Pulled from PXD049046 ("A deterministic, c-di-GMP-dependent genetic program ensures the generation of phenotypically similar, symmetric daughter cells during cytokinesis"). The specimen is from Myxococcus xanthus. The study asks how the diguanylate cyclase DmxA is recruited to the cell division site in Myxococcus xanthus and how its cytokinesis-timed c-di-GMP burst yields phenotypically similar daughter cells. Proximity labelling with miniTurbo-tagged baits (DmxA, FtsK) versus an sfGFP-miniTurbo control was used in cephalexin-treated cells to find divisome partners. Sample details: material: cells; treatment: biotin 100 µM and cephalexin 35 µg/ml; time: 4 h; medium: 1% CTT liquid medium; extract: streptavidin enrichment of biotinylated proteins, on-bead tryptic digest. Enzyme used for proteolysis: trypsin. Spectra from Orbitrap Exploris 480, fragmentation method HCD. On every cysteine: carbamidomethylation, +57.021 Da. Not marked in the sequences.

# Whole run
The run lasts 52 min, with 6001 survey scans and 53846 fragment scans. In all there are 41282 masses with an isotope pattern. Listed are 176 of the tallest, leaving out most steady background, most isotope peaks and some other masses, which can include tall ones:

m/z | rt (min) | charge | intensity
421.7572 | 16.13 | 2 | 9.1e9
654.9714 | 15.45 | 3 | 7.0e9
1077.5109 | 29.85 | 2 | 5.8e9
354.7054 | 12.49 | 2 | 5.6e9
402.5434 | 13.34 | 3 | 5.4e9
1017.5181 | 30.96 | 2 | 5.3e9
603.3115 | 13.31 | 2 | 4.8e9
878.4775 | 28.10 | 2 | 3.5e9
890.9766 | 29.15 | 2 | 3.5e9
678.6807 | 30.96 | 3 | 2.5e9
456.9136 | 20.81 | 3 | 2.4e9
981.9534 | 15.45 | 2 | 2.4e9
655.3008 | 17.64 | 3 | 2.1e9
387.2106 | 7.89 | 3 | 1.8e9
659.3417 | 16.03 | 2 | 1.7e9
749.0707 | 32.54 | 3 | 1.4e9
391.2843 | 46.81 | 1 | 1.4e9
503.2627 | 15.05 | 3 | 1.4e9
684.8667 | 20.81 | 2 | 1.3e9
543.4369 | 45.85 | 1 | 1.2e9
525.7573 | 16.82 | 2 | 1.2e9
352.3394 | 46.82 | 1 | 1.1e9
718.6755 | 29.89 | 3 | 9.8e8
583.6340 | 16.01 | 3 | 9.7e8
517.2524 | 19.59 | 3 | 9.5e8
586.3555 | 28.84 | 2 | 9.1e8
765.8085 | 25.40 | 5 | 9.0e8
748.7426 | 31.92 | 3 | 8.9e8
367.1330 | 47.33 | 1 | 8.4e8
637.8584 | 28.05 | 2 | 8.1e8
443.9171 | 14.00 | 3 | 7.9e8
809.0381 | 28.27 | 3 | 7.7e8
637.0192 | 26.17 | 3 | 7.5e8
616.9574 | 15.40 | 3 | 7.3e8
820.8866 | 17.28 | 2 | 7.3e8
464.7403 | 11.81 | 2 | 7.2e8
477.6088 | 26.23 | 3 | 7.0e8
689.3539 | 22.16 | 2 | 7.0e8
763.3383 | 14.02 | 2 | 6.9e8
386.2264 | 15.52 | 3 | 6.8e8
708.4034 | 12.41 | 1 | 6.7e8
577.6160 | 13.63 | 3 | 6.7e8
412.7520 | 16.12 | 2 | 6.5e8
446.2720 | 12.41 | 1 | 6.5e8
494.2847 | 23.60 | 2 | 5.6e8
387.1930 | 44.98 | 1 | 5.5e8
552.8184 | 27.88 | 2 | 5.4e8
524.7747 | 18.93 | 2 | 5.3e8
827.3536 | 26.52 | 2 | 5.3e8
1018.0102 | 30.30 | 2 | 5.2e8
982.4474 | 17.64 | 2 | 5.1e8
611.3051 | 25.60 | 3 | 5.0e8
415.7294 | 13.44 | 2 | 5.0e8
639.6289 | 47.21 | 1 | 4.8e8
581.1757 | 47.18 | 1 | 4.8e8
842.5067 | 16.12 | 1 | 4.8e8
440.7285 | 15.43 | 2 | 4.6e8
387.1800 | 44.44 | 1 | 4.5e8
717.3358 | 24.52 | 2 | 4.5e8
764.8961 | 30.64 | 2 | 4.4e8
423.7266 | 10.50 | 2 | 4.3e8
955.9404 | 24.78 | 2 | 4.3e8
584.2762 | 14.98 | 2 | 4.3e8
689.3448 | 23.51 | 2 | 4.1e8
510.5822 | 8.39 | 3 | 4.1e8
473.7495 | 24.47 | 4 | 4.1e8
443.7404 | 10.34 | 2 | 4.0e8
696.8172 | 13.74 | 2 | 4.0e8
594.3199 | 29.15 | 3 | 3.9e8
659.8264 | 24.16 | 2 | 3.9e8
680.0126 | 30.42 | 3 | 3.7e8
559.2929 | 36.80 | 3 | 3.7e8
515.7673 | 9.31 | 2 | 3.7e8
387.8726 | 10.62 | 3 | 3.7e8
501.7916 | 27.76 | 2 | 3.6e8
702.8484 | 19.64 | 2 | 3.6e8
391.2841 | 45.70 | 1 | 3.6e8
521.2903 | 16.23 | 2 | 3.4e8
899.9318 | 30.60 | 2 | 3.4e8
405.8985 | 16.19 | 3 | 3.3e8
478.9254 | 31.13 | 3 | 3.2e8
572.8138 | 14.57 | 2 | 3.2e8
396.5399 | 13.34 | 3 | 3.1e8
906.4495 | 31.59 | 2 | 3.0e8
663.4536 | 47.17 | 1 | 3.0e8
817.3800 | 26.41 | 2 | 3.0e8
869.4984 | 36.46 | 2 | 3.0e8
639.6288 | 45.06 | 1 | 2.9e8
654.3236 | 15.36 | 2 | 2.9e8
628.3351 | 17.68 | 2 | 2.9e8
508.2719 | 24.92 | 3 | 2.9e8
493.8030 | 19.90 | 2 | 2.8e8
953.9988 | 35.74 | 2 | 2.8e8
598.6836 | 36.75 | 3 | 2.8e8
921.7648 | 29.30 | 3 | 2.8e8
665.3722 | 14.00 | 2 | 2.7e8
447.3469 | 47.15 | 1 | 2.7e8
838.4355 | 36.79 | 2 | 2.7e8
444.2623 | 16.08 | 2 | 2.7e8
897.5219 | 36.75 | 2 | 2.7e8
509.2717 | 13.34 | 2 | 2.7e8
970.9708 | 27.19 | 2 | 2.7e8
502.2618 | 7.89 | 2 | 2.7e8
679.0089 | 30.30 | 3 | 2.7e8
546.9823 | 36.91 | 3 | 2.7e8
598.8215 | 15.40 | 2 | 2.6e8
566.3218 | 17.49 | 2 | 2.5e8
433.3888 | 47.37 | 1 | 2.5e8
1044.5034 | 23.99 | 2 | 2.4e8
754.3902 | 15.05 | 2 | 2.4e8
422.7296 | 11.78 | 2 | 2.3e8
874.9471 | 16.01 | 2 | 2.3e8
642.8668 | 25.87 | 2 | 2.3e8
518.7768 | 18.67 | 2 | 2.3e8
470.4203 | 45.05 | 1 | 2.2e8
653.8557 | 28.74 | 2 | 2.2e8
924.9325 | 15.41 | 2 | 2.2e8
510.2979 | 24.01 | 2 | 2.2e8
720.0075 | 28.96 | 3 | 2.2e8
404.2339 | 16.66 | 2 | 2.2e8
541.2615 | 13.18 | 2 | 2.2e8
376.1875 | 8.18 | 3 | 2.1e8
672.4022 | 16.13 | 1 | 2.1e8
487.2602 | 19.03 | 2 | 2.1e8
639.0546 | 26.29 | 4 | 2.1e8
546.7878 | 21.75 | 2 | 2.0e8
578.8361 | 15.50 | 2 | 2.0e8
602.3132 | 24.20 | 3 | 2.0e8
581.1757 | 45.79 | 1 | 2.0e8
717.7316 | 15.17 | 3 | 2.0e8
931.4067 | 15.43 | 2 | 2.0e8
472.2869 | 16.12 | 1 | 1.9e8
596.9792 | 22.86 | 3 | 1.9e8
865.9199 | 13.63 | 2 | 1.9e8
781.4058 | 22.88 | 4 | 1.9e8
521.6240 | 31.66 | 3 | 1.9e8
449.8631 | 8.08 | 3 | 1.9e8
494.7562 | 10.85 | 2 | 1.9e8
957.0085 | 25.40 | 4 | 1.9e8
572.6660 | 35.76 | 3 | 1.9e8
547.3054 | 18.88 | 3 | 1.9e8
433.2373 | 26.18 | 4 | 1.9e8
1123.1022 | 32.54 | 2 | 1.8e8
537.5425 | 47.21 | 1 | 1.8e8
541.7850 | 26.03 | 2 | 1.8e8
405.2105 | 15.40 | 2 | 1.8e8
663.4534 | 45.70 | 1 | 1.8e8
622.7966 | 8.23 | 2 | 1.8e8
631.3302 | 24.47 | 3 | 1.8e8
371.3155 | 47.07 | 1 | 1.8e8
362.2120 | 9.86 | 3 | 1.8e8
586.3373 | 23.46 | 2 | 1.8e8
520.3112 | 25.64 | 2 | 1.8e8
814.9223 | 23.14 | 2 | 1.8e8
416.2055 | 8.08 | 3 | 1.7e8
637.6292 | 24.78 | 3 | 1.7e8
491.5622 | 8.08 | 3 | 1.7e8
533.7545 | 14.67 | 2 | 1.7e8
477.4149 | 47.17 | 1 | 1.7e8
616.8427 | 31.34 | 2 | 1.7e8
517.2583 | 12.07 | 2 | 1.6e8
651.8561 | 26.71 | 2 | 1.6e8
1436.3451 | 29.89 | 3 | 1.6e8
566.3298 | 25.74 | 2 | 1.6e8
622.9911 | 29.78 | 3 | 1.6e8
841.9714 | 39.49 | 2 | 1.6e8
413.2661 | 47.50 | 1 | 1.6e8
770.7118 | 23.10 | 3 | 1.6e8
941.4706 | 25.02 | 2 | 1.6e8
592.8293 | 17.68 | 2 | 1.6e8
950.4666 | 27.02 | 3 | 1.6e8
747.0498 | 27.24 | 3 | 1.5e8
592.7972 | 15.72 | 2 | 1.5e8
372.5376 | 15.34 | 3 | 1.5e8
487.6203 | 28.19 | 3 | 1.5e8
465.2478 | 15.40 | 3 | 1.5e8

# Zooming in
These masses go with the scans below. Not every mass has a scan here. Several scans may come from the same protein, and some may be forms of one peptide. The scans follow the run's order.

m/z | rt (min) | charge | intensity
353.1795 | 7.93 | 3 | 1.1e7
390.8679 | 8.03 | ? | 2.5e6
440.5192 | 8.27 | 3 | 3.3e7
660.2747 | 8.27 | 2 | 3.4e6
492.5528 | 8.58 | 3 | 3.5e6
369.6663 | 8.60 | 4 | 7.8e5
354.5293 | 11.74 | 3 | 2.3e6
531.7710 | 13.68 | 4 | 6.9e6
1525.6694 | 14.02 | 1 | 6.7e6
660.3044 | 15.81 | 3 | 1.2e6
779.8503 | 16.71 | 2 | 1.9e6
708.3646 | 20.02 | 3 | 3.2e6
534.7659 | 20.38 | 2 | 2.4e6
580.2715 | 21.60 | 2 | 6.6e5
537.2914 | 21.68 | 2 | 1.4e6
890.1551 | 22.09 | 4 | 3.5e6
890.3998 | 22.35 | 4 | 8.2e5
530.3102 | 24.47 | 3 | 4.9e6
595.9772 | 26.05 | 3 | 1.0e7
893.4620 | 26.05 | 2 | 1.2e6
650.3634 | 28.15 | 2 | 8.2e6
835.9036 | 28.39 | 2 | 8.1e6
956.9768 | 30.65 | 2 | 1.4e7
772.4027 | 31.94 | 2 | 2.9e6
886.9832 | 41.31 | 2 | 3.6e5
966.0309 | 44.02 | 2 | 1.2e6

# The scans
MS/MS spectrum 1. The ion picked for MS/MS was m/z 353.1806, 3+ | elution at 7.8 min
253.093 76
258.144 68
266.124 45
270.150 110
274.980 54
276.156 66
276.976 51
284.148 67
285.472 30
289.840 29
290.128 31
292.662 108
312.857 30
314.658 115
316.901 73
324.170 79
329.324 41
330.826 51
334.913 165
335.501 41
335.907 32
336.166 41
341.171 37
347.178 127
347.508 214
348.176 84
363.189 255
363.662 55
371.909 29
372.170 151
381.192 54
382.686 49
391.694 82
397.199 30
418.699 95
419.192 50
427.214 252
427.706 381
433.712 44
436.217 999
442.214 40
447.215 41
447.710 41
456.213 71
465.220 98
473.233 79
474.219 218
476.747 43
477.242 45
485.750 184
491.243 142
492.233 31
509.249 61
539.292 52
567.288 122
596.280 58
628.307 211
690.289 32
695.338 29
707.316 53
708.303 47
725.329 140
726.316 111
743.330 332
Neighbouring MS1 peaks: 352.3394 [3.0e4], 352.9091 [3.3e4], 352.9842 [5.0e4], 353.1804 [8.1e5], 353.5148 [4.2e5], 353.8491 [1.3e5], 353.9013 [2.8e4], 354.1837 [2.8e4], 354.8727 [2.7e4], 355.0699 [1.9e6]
Top candidate: SVKDHQSEK (0.99)
Source protein: Matrix-associated zinc metalloprotease FibA (fibA, Q8VQC8)
Fragment assignments:
mz,ion
253.093,internal DH
258.144,y_2-H2O
266.124,internal HQ
276.156,y_2
284.148,b_5++
314.658,y_5++
324.170,y_8+++
347.178,prec-H2O+++
347.508,prec-NH3+++
348.176,b_6++
363.189,y_3
363.662,y_6-NH3++
372.170,y_6++
382.686,b_7-H2O++
391.694,b_7++
427.214,y_7-H2O++
427.706,y_7-NH3++
436.217,y_7++
447.215,b_8-H2O++
447.710,b_8-NH3++
456.213,b_8++
473.233,y_4-H2O
474.219,y_4-NH3
476.747,y_8-H2O++
477.242,y_8-NH3++
485.750,y_8++
491.243,y_4
509.249,internal KDHQ
539.292,a_5
567.288,b_5
628.307,y_5
695.338,b_6
725.329,y_6-H2O
726.316,y_6-NH3
743.330,y_6

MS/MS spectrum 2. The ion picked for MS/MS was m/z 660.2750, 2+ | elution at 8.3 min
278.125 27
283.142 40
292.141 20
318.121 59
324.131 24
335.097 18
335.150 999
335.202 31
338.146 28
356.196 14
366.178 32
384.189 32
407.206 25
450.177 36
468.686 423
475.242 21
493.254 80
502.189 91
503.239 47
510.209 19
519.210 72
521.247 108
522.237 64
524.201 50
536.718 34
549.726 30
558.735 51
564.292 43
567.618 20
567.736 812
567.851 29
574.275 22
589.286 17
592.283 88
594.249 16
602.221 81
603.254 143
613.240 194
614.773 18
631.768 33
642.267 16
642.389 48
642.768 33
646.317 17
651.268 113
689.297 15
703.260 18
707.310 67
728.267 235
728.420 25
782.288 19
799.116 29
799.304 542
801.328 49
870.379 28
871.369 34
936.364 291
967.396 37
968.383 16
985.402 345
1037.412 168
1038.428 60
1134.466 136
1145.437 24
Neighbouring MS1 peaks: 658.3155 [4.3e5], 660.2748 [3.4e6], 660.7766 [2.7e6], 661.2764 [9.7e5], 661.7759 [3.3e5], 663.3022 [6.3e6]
Top candidate: GGAPTHADYDCR (0.99)
Source protein: Matrix-associated zinc metalloprotease FibA (fibA, Q8VQC8)
Fragment assignments:
mz,ion
283.142,b_4
318.121,y_2-NH3
324.131,internal HAD
335.150,y_2
356.196,a_5
366.178,b_5-H2O
384.189,b_5
407.206,internal APTH
450.177,y_3
468.686,y_7++
493.254,a_6
503.239,b_6-H2O
510.209,y_8-H2O++
519.210,y_8++
521.247,b_6
558.735,y_9-H2O++
564.292,a_7
567.736,y_9++
574.275,b_7-H2O
592.283,b_7
594.249,y_10-H2O++
603.254,y_10++
613.240,y_4
631.768,y_11++
651.268,prec-H2O++
689.297,b_8-H2O
707.310,b_8
728.267,y_5
799.304,y_6
870.379,b_9
936.364,y_7
967.396,b_10-H2O
985.402,b_10
1037.412,y_8
1134.466,y_9
1145.437,b_11

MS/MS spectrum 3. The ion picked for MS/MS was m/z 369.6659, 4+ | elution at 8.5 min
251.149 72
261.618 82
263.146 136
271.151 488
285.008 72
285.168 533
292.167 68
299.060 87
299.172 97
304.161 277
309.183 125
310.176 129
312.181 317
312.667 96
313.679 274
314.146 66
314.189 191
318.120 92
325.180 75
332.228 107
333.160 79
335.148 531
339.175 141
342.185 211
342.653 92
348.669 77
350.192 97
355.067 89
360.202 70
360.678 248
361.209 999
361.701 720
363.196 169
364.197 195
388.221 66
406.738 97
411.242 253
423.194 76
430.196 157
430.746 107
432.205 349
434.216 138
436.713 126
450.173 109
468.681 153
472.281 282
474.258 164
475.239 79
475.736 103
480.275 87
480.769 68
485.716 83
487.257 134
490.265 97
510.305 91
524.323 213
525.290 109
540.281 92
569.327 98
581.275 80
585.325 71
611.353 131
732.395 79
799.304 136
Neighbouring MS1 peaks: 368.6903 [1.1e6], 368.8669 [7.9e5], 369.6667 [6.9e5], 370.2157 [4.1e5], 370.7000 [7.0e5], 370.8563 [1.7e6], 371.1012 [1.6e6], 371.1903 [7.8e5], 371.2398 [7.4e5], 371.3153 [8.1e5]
Compared with scan 2, the neutral mass is about 156.10 Da heavier. The peaks in common include that scan's y_2, y_3, y_6 and y_7++. Shifted by that mass: scan 2's b_5 to 540.281 (b_6 here).
Top candidate: RGGAPTHADYDCR (0.99)
Source protein: Matrix-associated zinc metalloprotease FibA (fibA, Q8VQC8)
Fragment assignments:
mz,ion
271.151,b_3
314.189,a_4
318.120,y_2-NH3
335.148,y_2
339.175,b_7++
342.185,b_4
423.194,b_9-H2O++
432.205,b_9++
450.173,y_3
468.681,y_7++
540.281,b_6
799.304,y_6

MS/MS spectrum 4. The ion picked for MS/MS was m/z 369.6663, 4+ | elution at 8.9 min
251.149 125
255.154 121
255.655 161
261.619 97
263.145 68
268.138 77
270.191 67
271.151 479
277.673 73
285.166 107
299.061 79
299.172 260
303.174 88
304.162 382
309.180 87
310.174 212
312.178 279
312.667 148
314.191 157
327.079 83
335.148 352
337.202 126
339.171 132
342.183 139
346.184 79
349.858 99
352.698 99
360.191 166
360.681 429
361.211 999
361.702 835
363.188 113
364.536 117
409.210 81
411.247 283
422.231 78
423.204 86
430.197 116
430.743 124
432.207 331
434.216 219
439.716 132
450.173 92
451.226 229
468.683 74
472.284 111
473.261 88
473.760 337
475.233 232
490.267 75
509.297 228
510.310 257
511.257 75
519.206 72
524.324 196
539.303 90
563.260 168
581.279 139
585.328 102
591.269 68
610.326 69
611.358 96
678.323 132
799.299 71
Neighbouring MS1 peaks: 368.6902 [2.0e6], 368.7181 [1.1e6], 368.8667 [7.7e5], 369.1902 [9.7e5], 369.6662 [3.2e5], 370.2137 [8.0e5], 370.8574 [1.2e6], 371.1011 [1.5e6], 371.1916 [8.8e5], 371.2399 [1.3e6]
The same precursor as scan 3 and at about the same time. Shared peaks include that scan's b_3, b_4, b_9++, y_2, y_3, y_6 and y_7++.
Top candidate: RGGAPTHADYDCR (0.99)
Source protein: Matrix-associated zinc metalloprotease FibA (fibA, Q8VQC8)
Fragment assignments:
mz,ion
271.151,b_3
314.191,a_4
335.148,y_2
342.183,b_4
423.204,b_9-H2O++
432.207,b_9++
450.173,y_3
468.683,y_7++
519.206,y_8++
799.299,y_6

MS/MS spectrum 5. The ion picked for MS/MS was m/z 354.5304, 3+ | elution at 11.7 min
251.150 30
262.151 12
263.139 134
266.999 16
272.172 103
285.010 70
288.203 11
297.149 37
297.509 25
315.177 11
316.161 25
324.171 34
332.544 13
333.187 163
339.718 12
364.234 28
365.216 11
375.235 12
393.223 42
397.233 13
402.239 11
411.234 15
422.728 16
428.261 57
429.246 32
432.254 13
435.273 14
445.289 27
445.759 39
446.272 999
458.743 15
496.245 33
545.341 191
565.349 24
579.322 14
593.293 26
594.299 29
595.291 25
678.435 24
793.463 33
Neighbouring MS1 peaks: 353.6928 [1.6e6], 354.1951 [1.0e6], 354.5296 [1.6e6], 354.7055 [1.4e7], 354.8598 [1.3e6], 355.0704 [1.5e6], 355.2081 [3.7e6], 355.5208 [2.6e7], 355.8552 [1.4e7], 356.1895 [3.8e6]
Top candidate: GNPDLYVKR (0.90)
Source protein: Matrix-associated zinc metalloprotease FibA (fibA, Q8VQC8)
Fragment assignments:
mz,ion
297.509,y_7+++
339.718,y_5++
397.233,y_6++
445.759,y_7++
565.349,y_4
678.435,y_5
793.463,y_6

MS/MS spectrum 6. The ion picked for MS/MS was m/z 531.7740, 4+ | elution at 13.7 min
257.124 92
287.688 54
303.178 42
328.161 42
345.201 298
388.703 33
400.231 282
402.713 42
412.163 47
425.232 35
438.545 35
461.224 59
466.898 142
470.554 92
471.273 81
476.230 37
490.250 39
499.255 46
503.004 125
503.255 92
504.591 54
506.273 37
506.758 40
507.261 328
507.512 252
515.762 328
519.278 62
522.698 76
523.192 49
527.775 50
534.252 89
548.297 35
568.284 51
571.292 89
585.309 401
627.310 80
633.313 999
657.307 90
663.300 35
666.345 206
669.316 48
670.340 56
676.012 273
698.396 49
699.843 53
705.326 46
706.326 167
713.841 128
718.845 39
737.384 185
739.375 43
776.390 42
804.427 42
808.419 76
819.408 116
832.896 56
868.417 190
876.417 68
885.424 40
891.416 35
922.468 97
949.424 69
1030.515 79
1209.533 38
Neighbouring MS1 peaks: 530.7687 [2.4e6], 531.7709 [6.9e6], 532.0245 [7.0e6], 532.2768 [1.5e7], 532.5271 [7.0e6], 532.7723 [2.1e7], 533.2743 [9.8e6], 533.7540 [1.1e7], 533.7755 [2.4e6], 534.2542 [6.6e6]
Top candidate: SVKDHQSEKCNLINAPAGR (0.90)
Source protein: Matrix-associated zinc metalloprotease FibA (fibA, Q8VQC8)
Fragment assignments:
mz,ion
303.178,y_3
400.231,y_4
471.273,y_5
476.230,b_12+++
568.284,y_6-NH3
585.309,y_6
698.396,y_7
705.326,b_12-NH3++
713.841,b_12++
Likely interfering peptide: AANAAFSVEGK [z=2] - b_3 257.124, b_4 328.161, y_5 519.278, y_6 666.345, y_7 737.384, y_8 808.419, y_9 922.468

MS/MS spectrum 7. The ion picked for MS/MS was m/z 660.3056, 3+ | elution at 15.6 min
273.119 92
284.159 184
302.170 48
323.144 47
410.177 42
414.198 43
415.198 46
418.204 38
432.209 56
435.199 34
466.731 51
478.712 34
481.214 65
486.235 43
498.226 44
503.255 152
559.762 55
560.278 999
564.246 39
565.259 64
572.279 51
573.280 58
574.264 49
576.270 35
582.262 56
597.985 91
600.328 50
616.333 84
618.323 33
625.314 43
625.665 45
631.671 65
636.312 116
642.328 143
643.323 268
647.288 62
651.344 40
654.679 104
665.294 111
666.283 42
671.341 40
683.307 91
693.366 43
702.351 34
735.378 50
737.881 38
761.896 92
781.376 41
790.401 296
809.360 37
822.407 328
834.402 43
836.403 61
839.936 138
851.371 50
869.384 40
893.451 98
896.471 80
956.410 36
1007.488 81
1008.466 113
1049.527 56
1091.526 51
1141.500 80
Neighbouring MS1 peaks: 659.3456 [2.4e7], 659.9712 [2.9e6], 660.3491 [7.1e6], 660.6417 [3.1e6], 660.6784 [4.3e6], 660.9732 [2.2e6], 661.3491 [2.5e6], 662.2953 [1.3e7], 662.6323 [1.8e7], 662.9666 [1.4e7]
Top candidate: no confident match

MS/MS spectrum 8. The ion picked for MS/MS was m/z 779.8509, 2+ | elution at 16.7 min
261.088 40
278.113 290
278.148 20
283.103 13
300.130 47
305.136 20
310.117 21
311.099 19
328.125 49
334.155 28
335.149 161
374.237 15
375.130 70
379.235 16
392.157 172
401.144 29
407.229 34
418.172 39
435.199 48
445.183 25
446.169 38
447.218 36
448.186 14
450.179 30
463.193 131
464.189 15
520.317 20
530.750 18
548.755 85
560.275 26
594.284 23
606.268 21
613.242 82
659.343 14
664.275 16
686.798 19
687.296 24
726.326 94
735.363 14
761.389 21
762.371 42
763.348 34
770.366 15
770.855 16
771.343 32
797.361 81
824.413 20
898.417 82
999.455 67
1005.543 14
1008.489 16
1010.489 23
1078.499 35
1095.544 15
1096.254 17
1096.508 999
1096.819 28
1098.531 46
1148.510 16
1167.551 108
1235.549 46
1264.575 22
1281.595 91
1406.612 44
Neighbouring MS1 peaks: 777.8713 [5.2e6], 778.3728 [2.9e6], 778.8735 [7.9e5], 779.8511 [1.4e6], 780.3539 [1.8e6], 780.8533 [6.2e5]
Top candidate: YNNAPTTALYDCR (0.99)
Source protein: Matrix-associated zinc metalloprotease FibA (fibA, Q8VQC8)
Fragment assignments:
mz,ion
261.088,b_2-NH3
278.113,b_2
300.130,internal NNA
335.149,y_2
375.130,b_3-NH3
392.157,b_3
435.199,a_4
445.183,b_4-H2O
446.169,b_4-NH3
450.179,y_3
463.193,b_4
548.755,y_9++
613.242,y_4
726.326,y_5
770.855,prec-H2O++
771.343,prec-NH3++
797.361,y_6
898.417,y_7
999.455,y_8
1078.499,y_9-H2O
1096.508,y_9
1167.551,y_10
1264.575,y_11-NH3
1281.595,y_11

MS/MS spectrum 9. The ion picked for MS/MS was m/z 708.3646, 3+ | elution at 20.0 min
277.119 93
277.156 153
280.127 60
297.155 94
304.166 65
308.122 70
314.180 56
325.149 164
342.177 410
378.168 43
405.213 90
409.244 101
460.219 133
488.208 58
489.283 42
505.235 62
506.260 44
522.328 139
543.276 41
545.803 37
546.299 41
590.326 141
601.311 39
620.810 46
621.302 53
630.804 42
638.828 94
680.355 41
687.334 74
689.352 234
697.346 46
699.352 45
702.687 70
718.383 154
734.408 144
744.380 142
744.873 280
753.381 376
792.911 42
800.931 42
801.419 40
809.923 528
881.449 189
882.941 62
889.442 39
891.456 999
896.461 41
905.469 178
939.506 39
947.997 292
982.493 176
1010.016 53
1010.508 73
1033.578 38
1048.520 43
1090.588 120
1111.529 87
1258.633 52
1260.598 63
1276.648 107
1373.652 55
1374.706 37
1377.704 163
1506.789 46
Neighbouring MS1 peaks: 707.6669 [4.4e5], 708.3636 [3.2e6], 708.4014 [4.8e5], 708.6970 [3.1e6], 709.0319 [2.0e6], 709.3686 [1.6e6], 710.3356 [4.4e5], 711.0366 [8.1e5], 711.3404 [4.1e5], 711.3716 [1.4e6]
Top candidate: NNIYIQTGEGKGNPDLYVK (0.99)
Source protein: Matrix-associated zinc metalloprotease FibA (fibA, Q8VQC8)
Fragment assignments:
mz,ion
277.156,internal IY
314.180,a_3
325.149,b_3-NH3
342.177,b_3
405.213,internal YIQ
409.244,y_3
488.208,b_4-NH3
505.235,b_4
506.260,internal YIQT
522.328,y_4
545.803,y_10++
601.311,y_11-H2O++
638.828,y_12++
680.355,y_13-H2O++
689.352,y_13++
702.687,prec-NH3+++
734.408,y_6
744.380,y_14-H2O++
744.873,y_14-NH3++
753.381,y_14++
801.419,y_15-NH3++
809.923,y_15++
882.941,y_16-NH3++
891.456,y_16++
905.469,y_8
947.997,y_17++
1033.578,y_9
1090.588,y_10
1258.633,y_12-H2O
1276.648,y_12
1377.704,y_13
Likely interfering peptide: GVFETYQTSNLR [z=2] - b_3 304.166, y_5 590.326, y_6 718.383, y_7 881.449, y_8 982.493, y_9 1111.529

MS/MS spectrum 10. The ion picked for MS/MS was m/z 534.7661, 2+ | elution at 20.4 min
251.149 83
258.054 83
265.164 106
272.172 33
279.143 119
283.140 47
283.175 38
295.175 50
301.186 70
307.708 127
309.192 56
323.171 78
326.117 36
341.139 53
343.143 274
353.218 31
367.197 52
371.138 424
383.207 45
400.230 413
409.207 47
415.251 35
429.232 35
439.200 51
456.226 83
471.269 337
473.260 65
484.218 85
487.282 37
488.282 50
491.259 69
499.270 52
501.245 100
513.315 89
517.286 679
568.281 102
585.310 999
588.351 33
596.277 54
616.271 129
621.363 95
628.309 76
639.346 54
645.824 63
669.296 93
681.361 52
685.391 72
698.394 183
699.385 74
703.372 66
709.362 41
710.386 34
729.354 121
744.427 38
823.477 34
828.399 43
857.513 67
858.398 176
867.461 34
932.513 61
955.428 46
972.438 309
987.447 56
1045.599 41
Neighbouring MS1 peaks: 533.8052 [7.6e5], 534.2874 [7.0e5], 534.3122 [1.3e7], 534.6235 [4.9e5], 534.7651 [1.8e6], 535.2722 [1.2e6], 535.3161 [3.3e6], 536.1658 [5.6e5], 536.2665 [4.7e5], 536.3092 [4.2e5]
Relative to scan 6, the neutral mass is about 1055.55 Da lighter. The peaks in common include scan 6's y_4, y_5, y_6 and y_7.
Top candidate: CN[Ammonia-loss]LINAPAGR (0.75); another sequence or form (0.25)
Source protein: Matrix-associated zinc metalloprotease FibA (fibA, Q8VQC8), if the peptide is right
Fragment assignments:
mz,ion
258.054,b_2
283.140,internal NAP
343.143,a_3
371.138,b_3
383.207,y_4-NH3
400.230,y_4
456.226,a_4
471.269,y_5
484.218,b_4
568.281,y_6-NH3
585.310,y_6
669.296,b_6
681.361,y_7-NH3
698.394,y_7

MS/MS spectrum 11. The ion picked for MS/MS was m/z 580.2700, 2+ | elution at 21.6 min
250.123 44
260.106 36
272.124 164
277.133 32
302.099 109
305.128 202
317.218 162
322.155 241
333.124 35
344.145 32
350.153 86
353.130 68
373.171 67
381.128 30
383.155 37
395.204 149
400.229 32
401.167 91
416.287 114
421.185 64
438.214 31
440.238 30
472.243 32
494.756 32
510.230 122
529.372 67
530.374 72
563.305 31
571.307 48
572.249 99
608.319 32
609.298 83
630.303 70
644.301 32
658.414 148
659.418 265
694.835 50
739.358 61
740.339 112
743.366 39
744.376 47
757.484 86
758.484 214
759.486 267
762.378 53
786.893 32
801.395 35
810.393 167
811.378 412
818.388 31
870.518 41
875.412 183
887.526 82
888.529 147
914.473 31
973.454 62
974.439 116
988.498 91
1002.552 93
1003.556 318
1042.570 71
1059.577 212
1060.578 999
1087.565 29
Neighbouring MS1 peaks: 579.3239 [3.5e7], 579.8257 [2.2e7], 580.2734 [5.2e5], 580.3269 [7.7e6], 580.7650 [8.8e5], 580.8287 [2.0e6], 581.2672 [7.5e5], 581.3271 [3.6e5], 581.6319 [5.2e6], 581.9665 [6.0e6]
Top candidate: WYAMVNGYR (0.90)
Source protein: Matrix-associated zinc metalloprotease FibA (fibA, Q8VQC8)
Fragment assignments:
mz,ion
322.155,a_2
350.153,b_2
395.204,y_3
421.185,b_3
608.319,y_5
739.358,y_6
810.393,y_7
973.454,y_8

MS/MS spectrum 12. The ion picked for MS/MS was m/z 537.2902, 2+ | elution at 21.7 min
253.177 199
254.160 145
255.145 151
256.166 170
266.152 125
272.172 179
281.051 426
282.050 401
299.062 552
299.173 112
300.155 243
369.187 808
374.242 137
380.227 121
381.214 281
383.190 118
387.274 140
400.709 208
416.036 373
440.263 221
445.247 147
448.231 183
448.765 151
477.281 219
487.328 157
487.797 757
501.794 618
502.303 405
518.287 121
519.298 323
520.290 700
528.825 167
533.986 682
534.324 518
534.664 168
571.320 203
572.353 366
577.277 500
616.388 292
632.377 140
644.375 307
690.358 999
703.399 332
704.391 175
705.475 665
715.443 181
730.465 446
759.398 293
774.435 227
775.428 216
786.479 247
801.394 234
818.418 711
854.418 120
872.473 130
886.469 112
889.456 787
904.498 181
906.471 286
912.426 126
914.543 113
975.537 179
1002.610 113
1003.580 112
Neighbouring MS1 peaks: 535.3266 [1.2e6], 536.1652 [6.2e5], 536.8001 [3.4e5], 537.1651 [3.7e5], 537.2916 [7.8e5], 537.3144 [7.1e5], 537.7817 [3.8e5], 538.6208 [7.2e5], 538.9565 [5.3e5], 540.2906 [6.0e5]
Top candidate: no peptide assigned

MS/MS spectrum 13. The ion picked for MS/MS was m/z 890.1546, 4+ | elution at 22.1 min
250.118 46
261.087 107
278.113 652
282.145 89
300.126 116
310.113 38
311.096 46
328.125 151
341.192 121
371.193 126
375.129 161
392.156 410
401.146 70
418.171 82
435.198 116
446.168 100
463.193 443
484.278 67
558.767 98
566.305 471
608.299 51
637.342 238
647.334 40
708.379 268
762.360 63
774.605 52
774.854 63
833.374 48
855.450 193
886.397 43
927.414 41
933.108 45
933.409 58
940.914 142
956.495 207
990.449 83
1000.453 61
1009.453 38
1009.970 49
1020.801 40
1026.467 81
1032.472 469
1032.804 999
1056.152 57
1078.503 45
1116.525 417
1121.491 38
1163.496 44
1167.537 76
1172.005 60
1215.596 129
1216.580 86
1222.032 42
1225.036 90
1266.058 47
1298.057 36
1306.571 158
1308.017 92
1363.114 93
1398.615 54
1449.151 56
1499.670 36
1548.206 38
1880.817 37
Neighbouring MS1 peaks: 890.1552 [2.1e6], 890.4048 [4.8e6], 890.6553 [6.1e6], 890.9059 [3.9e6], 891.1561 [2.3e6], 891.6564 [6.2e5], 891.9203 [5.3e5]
Compared with scan 8, this peptide measures about 1998.90 Da heavier. The peaks in common include that scan's b_2, b_3 and b_4. Moved by the same mass, divided by the ion's charge: that scan's y_9++ to 1548.206 (y_28++ here).
Top candidate: YNNAPTTALYDCRPYAGGNNEVCTFAAPQHGK (0.99)
Source protein: Matrix-associated zinc metalloprotease FibA (fibA, Q8VQC8)
Fragment assignments:
mz,ion
250.118,a_2
261.087,b_2-NH3
278.113,b_2
341.192,y_3
371.193,internal APTT
375.129,b_3-NH3
392.156,b_3
435.198,a_4
446.168,b_4-NH3
463.193,b_4
484.278,internal PTTAL
558.767,y_10++
566.305,y_5
608.299,y_11++
637.342,y_6
708.379,y_7
833.374,b_8
855.450,y_8
927.414,b_16-H2O++
956.495,y_9
1000.453,y_19-H2O++
1009.453,y_19++
1032.472,y_28+++
1032.804,y_28+++ isotope
1056.152,y_29+++
1078.503,y_20-H2O++
1116.525,y_10
1163.496,b_21-NH3++
1167.537,y_21++
1172.005,b_21++
1215.596,y_11
1225.036,y_22++
1298.057,y_23-NH3++
1306.571,y_23++
1363.114,y_24++
1449.151,y_26++
1499.670,y_27++
1548.206,y_28++

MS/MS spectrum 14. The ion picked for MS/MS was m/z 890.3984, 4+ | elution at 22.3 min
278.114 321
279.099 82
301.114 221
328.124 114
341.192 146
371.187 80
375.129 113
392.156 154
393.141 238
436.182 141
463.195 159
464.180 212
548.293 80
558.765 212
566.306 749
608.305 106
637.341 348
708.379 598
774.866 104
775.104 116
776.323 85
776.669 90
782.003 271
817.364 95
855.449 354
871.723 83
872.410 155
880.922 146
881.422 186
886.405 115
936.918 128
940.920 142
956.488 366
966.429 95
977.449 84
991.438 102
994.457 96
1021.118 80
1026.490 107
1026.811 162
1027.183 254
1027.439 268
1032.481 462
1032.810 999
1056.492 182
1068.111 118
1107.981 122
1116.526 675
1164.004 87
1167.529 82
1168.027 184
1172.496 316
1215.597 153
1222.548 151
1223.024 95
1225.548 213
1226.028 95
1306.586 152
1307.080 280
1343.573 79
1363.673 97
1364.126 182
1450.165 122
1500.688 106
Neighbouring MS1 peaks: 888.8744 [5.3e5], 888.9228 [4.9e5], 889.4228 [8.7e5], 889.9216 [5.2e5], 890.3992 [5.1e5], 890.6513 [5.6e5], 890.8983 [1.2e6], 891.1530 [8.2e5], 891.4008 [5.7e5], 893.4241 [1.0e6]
Top candidate: YNN[Deamidated]APTTALYDCRPYAGGNNEVCTFAAPQHGK (0.25); YN[Deamidated]NAPTTALYDCRPYAGGNNEVCTFAAPQHGK (0.20); YNNAPTTALYDCRPYAGGNN[Deamidated]EVCTFAAPQHGK (0.20); YNNAPTTALYDCRPYAGGN[Deamidated]NEVCTFAAPQHGK (0.15); another sequence or form (0.20)
Source protein: Matrix-associated zinc metalloprotease FibA (fibA, Q8VQC8)
Fragment assignments (top candidate):
mz,ion
278.114,b_2
279.099,internal YD
301.114,internal NN[Deamidated]A
341.192,y_3
375.129,b_3-H2O
393.141,b_3
436.182,a_4
464.180,b_4
558.765,y_10++
566.306,y_5
608.305,y_11++
637.341,y_6
708.379,y_7
855.449,y_8
936.918,b_16++
956.488,y_9
966.429,y_26+++
1032.481,y_28+++
1032.810,y_28+++ isotope
1107.981,b_20++
1116.526,y_10
1164.004,b_21-NH3++
1167.529,y_21++
1168.027,y_21++ isotope
1172.496,b_21++
1215.597,y_11
1225.548,b_11
1306.586,y_23++
1307.080,y_23++ isotope
1343.573,b_24-H2O++

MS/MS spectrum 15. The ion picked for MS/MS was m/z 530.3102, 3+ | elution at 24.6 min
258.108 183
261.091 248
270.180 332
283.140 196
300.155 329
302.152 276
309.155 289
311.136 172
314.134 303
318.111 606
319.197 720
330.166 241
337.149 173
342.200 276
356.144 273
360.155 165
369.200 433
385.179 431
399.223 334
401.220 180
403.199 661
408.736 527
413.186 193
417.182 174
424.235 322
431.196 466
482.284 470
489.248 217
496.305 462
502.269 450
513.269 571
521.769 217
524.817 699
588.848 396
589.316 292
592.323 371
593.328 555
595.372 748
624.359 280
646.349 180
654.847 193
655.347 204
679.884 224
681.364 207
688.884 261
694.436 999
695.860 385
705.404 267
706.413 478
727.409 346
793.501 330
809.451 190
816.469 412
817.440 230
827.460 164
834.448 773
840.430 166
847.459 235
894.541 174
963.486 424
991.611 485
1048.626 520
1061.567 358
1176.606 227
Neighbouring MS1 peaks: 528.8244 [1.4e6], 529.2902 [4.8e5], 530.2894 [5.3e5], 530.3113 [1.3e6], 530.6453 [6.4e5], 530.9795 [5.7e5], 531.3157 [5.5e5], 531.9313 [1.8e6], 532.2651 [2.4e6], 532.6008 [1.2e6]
Top candidate: VLEAGAGPTVVLLHGR (0.99)
Source protein: Alpha/beta hydrolase (BHS09_28350, A0AAE6G432)
Fragment assignments:
mz,ion
258.108,internal EAG
283.140,internal GAGP
342.200,b_3
369.200,y_3
482.284,y_4
496.305,y_9++
524.817,y_10++
588.848,y_12++
595.372,y_5
624.359,y_13++
679.884,y_14-H2O++
688.884,y_14++
694.436,y_6
793.501,y_7
894.541,y_8
991.611,y_9
1048.626,y_10

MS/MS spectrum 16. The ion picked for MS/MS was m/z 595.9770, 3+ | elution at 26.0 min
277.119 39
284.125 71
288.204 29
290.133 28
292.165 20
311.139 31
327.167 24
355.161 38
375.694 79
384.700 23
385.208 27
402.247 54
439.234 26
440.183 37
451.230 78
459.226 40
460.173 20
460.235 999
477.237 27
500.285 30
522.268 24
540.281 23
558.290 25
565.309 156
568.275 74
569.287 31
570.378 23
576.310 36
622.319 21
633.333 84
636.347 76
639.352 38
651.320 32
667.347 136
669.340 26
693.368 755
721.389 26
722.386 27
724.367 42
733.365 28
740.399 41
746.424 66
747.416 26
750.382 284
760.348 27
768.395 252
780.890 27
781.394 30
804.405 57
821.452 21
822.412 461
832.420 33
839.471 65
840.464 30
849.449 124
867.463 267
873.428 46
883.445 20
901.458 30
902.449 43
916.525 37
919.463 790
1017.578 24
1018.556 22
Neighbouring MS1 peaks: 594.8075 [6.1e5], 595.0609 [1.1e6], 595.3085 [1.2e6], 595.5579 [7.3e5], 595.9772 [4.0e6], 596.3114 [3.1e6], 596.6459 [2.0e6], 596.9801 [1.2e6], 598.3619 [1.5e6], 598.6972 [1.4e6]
Top candidate: KYFEVTVPEGAYNLR (0.99)
Source protein: Matrix-associated zinc metalloprotease FibA (fibA, Q8VQC8)
Fragment assignments:
mz,ion
277.119,internal FE
284.125,internal PEG
288.204,y_2
292.165,b_2
311.139,internal YF
355.161,internal PEGA
375.694,b_6-H2O++
384.700,b_6++
402.247,y_3
439.234,b_3
440.183,internal YFE
451.230,y_8-H2O++
460.235,y_8++
477.237,internal FEVT
540.281,a_4
565.309,y_4
568.275,b_4
636.347,y_5
639.352,a_5
667.347,b_5
693.368,y_6
740.399,a_6
750.382,b_6-H2O
768.395,b_6
804.405,y_7-H2O
822.412,y_7
839.471,a_7
849.449,b_7-H2O
867.463,b_7
901.458,y_8-H2O
919.463,y_8

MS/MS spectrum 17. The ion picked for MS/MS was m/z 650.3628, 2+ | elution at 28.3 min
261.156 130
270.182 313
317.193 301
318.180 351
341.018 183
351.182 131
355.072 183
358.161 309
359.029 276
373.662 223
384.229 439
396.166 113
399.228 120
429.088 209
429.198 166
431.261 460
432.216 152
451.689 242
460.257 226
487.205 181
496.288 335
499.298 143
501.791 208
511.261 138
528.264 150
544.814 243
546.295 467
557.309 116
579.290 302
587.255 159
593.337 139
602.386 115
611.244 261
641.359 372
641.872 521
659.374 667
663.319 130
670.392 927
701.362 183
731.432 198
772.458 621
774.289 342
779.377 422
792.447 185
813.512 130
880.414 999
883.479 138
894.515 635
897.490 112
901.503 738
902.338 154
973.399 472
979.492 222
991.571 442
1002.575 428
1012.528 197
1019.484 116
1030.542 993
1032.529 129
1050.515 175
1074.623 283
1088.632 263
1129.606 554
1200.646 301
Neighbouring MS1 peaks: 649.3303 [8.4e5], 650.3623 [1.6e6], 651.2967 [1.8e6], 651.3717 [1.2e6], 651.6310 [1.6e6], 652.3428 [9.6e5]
Top candidate: VAVEEILDIGNK (0.99)
Source protein: RNA polymerase sigma factor RpoD (rpoD, P17531)
Fragment assignments:
mz,ion
261.156,y_2
270.182,b_3
318.180,y_3
358.161,internal VEE
399.228,b_4
429.198,internal AVEE
431.261,y_4
528.264,b_5
546.295,y_5
641.359,b_6
659.374,y_6
772.458,y_7
883.479,y_8-H2O
901.503,y_8
1012.528,y_9-H2O
1030.542,y_9
1129.606,y_10
1200.646,y_11
Likely interfering peptide: TGHEDAYQAVTEAFDAAR [z=3] - y_3 317.193, y_5 579.290, b_6 611.244, y_8 880.414, b_9 973.399, y_9 979.492

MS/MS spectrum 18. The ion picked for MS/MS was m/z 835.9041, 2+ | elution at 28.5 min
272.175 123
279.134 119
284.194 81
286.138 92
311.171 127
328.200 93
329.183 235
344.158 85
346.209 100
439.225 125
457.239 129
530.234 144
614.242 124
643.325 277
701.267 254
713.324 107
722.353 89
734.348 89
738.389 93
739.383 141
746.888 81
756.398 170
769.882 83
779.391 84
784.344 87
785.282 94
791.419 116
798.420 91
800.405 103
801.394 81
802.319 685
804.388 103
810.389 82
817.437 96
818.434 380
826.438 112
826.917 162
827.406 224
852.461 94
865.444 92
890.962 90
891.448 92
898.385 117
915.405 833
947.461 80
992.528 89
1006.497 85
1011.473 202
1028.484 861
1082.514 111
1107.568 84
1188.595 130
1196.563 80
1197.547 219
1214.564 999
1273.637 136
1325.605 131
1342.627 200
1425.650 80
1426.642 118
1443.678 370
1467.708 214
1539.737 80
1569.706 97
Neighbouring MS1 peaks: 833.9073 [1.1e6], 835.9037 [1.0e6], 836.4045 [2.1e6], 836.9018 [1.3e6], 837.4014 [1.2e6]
Top candidate: unidentified

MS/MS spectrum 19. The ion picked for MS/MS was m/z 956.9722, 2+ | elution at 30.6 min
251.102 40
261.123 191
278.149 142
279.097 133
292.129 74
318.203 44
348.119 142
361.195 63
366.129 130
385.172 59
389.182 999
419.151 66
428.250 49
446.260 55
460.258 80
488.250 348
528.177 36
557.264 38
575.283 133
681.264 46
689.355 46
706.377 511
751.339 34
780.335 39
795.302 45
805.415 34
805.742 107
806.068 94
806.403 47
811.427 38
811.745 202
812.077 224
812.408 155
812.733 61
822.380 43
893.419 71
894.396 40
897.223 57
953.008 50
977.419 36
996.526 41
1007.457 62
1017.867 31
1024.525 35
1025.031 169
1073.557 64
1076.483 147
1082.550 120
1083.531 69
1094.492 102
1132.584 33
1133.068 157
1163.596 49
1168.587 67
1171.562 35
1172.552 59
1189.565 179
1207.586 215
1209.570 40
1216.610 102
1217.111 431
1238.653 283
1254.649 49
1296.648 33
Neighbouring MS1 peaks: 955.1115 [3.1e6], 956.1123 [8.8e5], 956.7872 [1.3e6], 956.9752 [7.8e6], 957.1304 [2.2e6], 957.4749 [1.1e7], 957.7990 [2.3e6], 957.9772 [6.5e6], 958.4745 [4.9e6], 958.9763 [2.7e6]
Top candidate: unidentified

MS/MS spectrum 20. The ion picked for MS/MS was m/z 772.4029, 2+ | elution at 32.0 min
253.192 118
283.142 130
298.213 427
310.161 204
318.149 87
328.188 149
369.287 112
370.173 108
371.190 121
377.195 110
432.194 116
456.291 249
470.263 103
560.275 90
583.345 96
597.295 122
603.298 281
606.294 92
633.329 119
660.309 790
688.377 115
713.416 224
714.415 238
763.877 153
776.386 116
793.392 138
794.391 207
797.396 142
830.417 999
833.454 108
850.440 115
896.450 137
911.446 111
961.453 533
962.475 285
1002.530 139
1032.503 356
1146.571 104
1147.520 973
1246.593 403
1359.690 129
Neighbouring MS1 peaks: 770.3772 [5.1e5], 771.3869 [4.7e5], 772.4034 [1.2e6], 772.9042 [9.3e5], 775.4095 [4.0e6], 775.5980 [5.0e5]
Top candidate: LALVDAMGLGPEMAR (0.99)
Source protein: Alpha/beta hydrolase (BHS09_28350, A0AAE6G432)
Fragment assignments:
mz,ion
298.213,b_3
328.188,internal LVD
377.195,y_3
583.345,b_6
603.298,y_5
660.309,y_6
763.877,prec-NH3++
830.417,y_8
961.453,y_9
1032.503,y_10
1147.520,y_11
1246.593,y_12
1359.690,y_13
Likely interfering peptide: NPASYFLPQGSIITVNDGDEIHPGEVIAK [z=4] - b_3 283.142, b_4 370.173, y_7 713.416, b_7 793.392

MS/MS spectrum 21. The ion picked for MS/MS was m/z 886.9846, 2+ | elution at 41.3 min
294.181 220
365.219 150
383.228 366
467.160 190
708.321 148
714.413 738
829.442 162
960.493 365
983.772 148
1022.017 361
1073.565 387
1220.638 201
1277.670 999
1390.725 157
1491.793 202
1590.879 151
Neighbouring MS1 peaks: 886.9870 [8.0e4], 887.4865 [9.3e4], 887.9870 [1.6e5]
Top candidate: APLTIGFLMDPLETVR (0.99)
Source protein: Glutathione synthetase (gshB, A0A7Y4IKJ2)
Fragment assignments:
mz,ion
365.219,b_4-H2O
383.228,b_4
714.413,y_6
829.442,y_7
960.493,y_8
1073.565,y_9
1220.638,y_10
1277.670,y_11
1390.725,y_12
1491.793,y_13

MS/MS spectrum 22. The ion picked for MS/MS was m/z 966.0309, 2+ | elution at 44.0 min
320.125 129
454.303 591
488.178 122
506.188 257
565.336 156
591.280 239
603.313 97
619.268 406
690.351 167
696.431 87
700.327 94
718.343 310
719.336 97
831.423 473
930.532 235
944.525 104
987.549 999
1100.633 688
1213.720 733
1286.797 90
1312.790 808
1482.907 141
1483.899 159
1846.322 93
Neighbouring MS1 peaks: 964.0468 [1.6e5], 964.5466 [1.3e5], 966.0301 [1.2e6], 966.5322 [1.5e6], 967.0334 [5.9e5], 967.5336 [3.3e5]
Top candidate: DGFEGIVLIGSFLEPLPK (0.99)
Source protein: Matrix-associated zinc metalloprotease FibA (fibA, Q8VQC8)
Fragment assignments:
mz,ion
320.125,b_3
454.303,y_4
488.178,b_5-H2O
506.188,b_5
565.336,y_5-H2O
591.280,a_6
619.268,b_6
690.351,a_7
696.431,y_6
700.327,b_7-H2O
718.343,b_7
831.423,b_8
930.532,y_8
987.549,y_9
1100.633,y_10
1213.720,y_11
1312.790,y_12
1482.907,y_14
1483.899,y_14 isotope

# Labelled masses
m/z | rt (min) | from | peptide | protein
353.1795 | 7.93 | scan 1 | SVKDHQSEK | fibA
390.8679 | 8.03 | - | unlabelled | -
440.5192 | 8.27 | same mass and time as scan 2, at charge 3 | GGAPTHADYDCR | fibA
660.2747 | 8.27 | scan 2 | GGAPTHADYDCR | fibA
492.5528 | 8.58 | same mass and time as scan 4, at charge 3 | RGGAPTHADYDCR | fibA
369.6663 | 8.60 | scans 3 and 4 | RGGAPTHADYDCR | fibA
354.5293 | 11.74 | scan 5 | GNPDLYVKR | fibA
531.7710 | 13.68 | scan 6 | SVKDHQSEKCNLINAPAGR | fibA
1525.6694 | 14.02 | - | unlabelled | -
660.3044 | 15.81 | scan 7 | unlabelled | -
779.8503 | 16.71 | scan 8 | YNNAPTTALYDCR | fibA
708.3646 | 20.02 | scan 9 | NNIYIQTGEGKGNPDLYVK | fibA
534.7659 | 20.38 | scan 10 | CN[Ammonia-loss]LINAPAGR (uncertain) | fibA, if the peptide is right
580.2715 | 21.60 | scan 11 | WYAMVNGYR | fibA
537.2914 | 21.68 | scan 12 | unlabelled | -
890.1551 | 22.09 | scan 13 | YNNAPTTALYDCRPYAGGNNEVCTFAAPQHGK | fibA
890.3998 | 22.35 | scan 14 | YNN[Deamidated]APTTALYDCRPYAGGNNEVCTFAAPQHGK (site uncertain) | fibA
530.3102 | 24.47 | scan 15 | VLEAGAGPTVVLLHGR | Alpha/beta hydrolase (A0AAE6G432)
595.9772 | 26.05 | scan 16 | KYFEVTVPEGAYNLR | fibA
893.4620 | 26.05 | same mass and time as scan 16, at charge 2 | KYFEVTVPEGAYNLR | fibA
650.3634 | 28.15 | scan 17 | VAVEEILDIGNK | rpoD
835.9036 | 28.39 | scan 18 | unlabelled | -
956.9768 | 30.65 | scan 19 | unlabelled | -
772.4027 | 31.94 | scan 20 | LALVDAMGLGPEMAR | Alpha/beta hydrolase (A0AAE6G432)
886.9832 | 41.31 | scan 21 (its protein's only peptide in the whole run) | APLTIGFLMDPLETVR | gshB (rests on one peptide)
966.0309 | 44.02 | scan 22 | DGFEGIVLIGSFLEPLPK | fibA

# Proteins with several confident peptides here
- Scans 1, 2, 3, 4, 5, 6, 8, 9, 11, 13, 14, 16 and 22: 11 peptides of Matrix-associated zinc metalloprotease FibA (fibA, Q8VQC8). These scans cover residues 546-560, 576-616, 667-717 and 727-744 of its 744 residues. Scan 10 may belong here too.
- Scans 15 and 20: 2 peptides of Alpha/beta hydrolase (BHS09_28350, A0AAE6G432). These scans cover residues 36-51 and 141-155 of its 296 residues.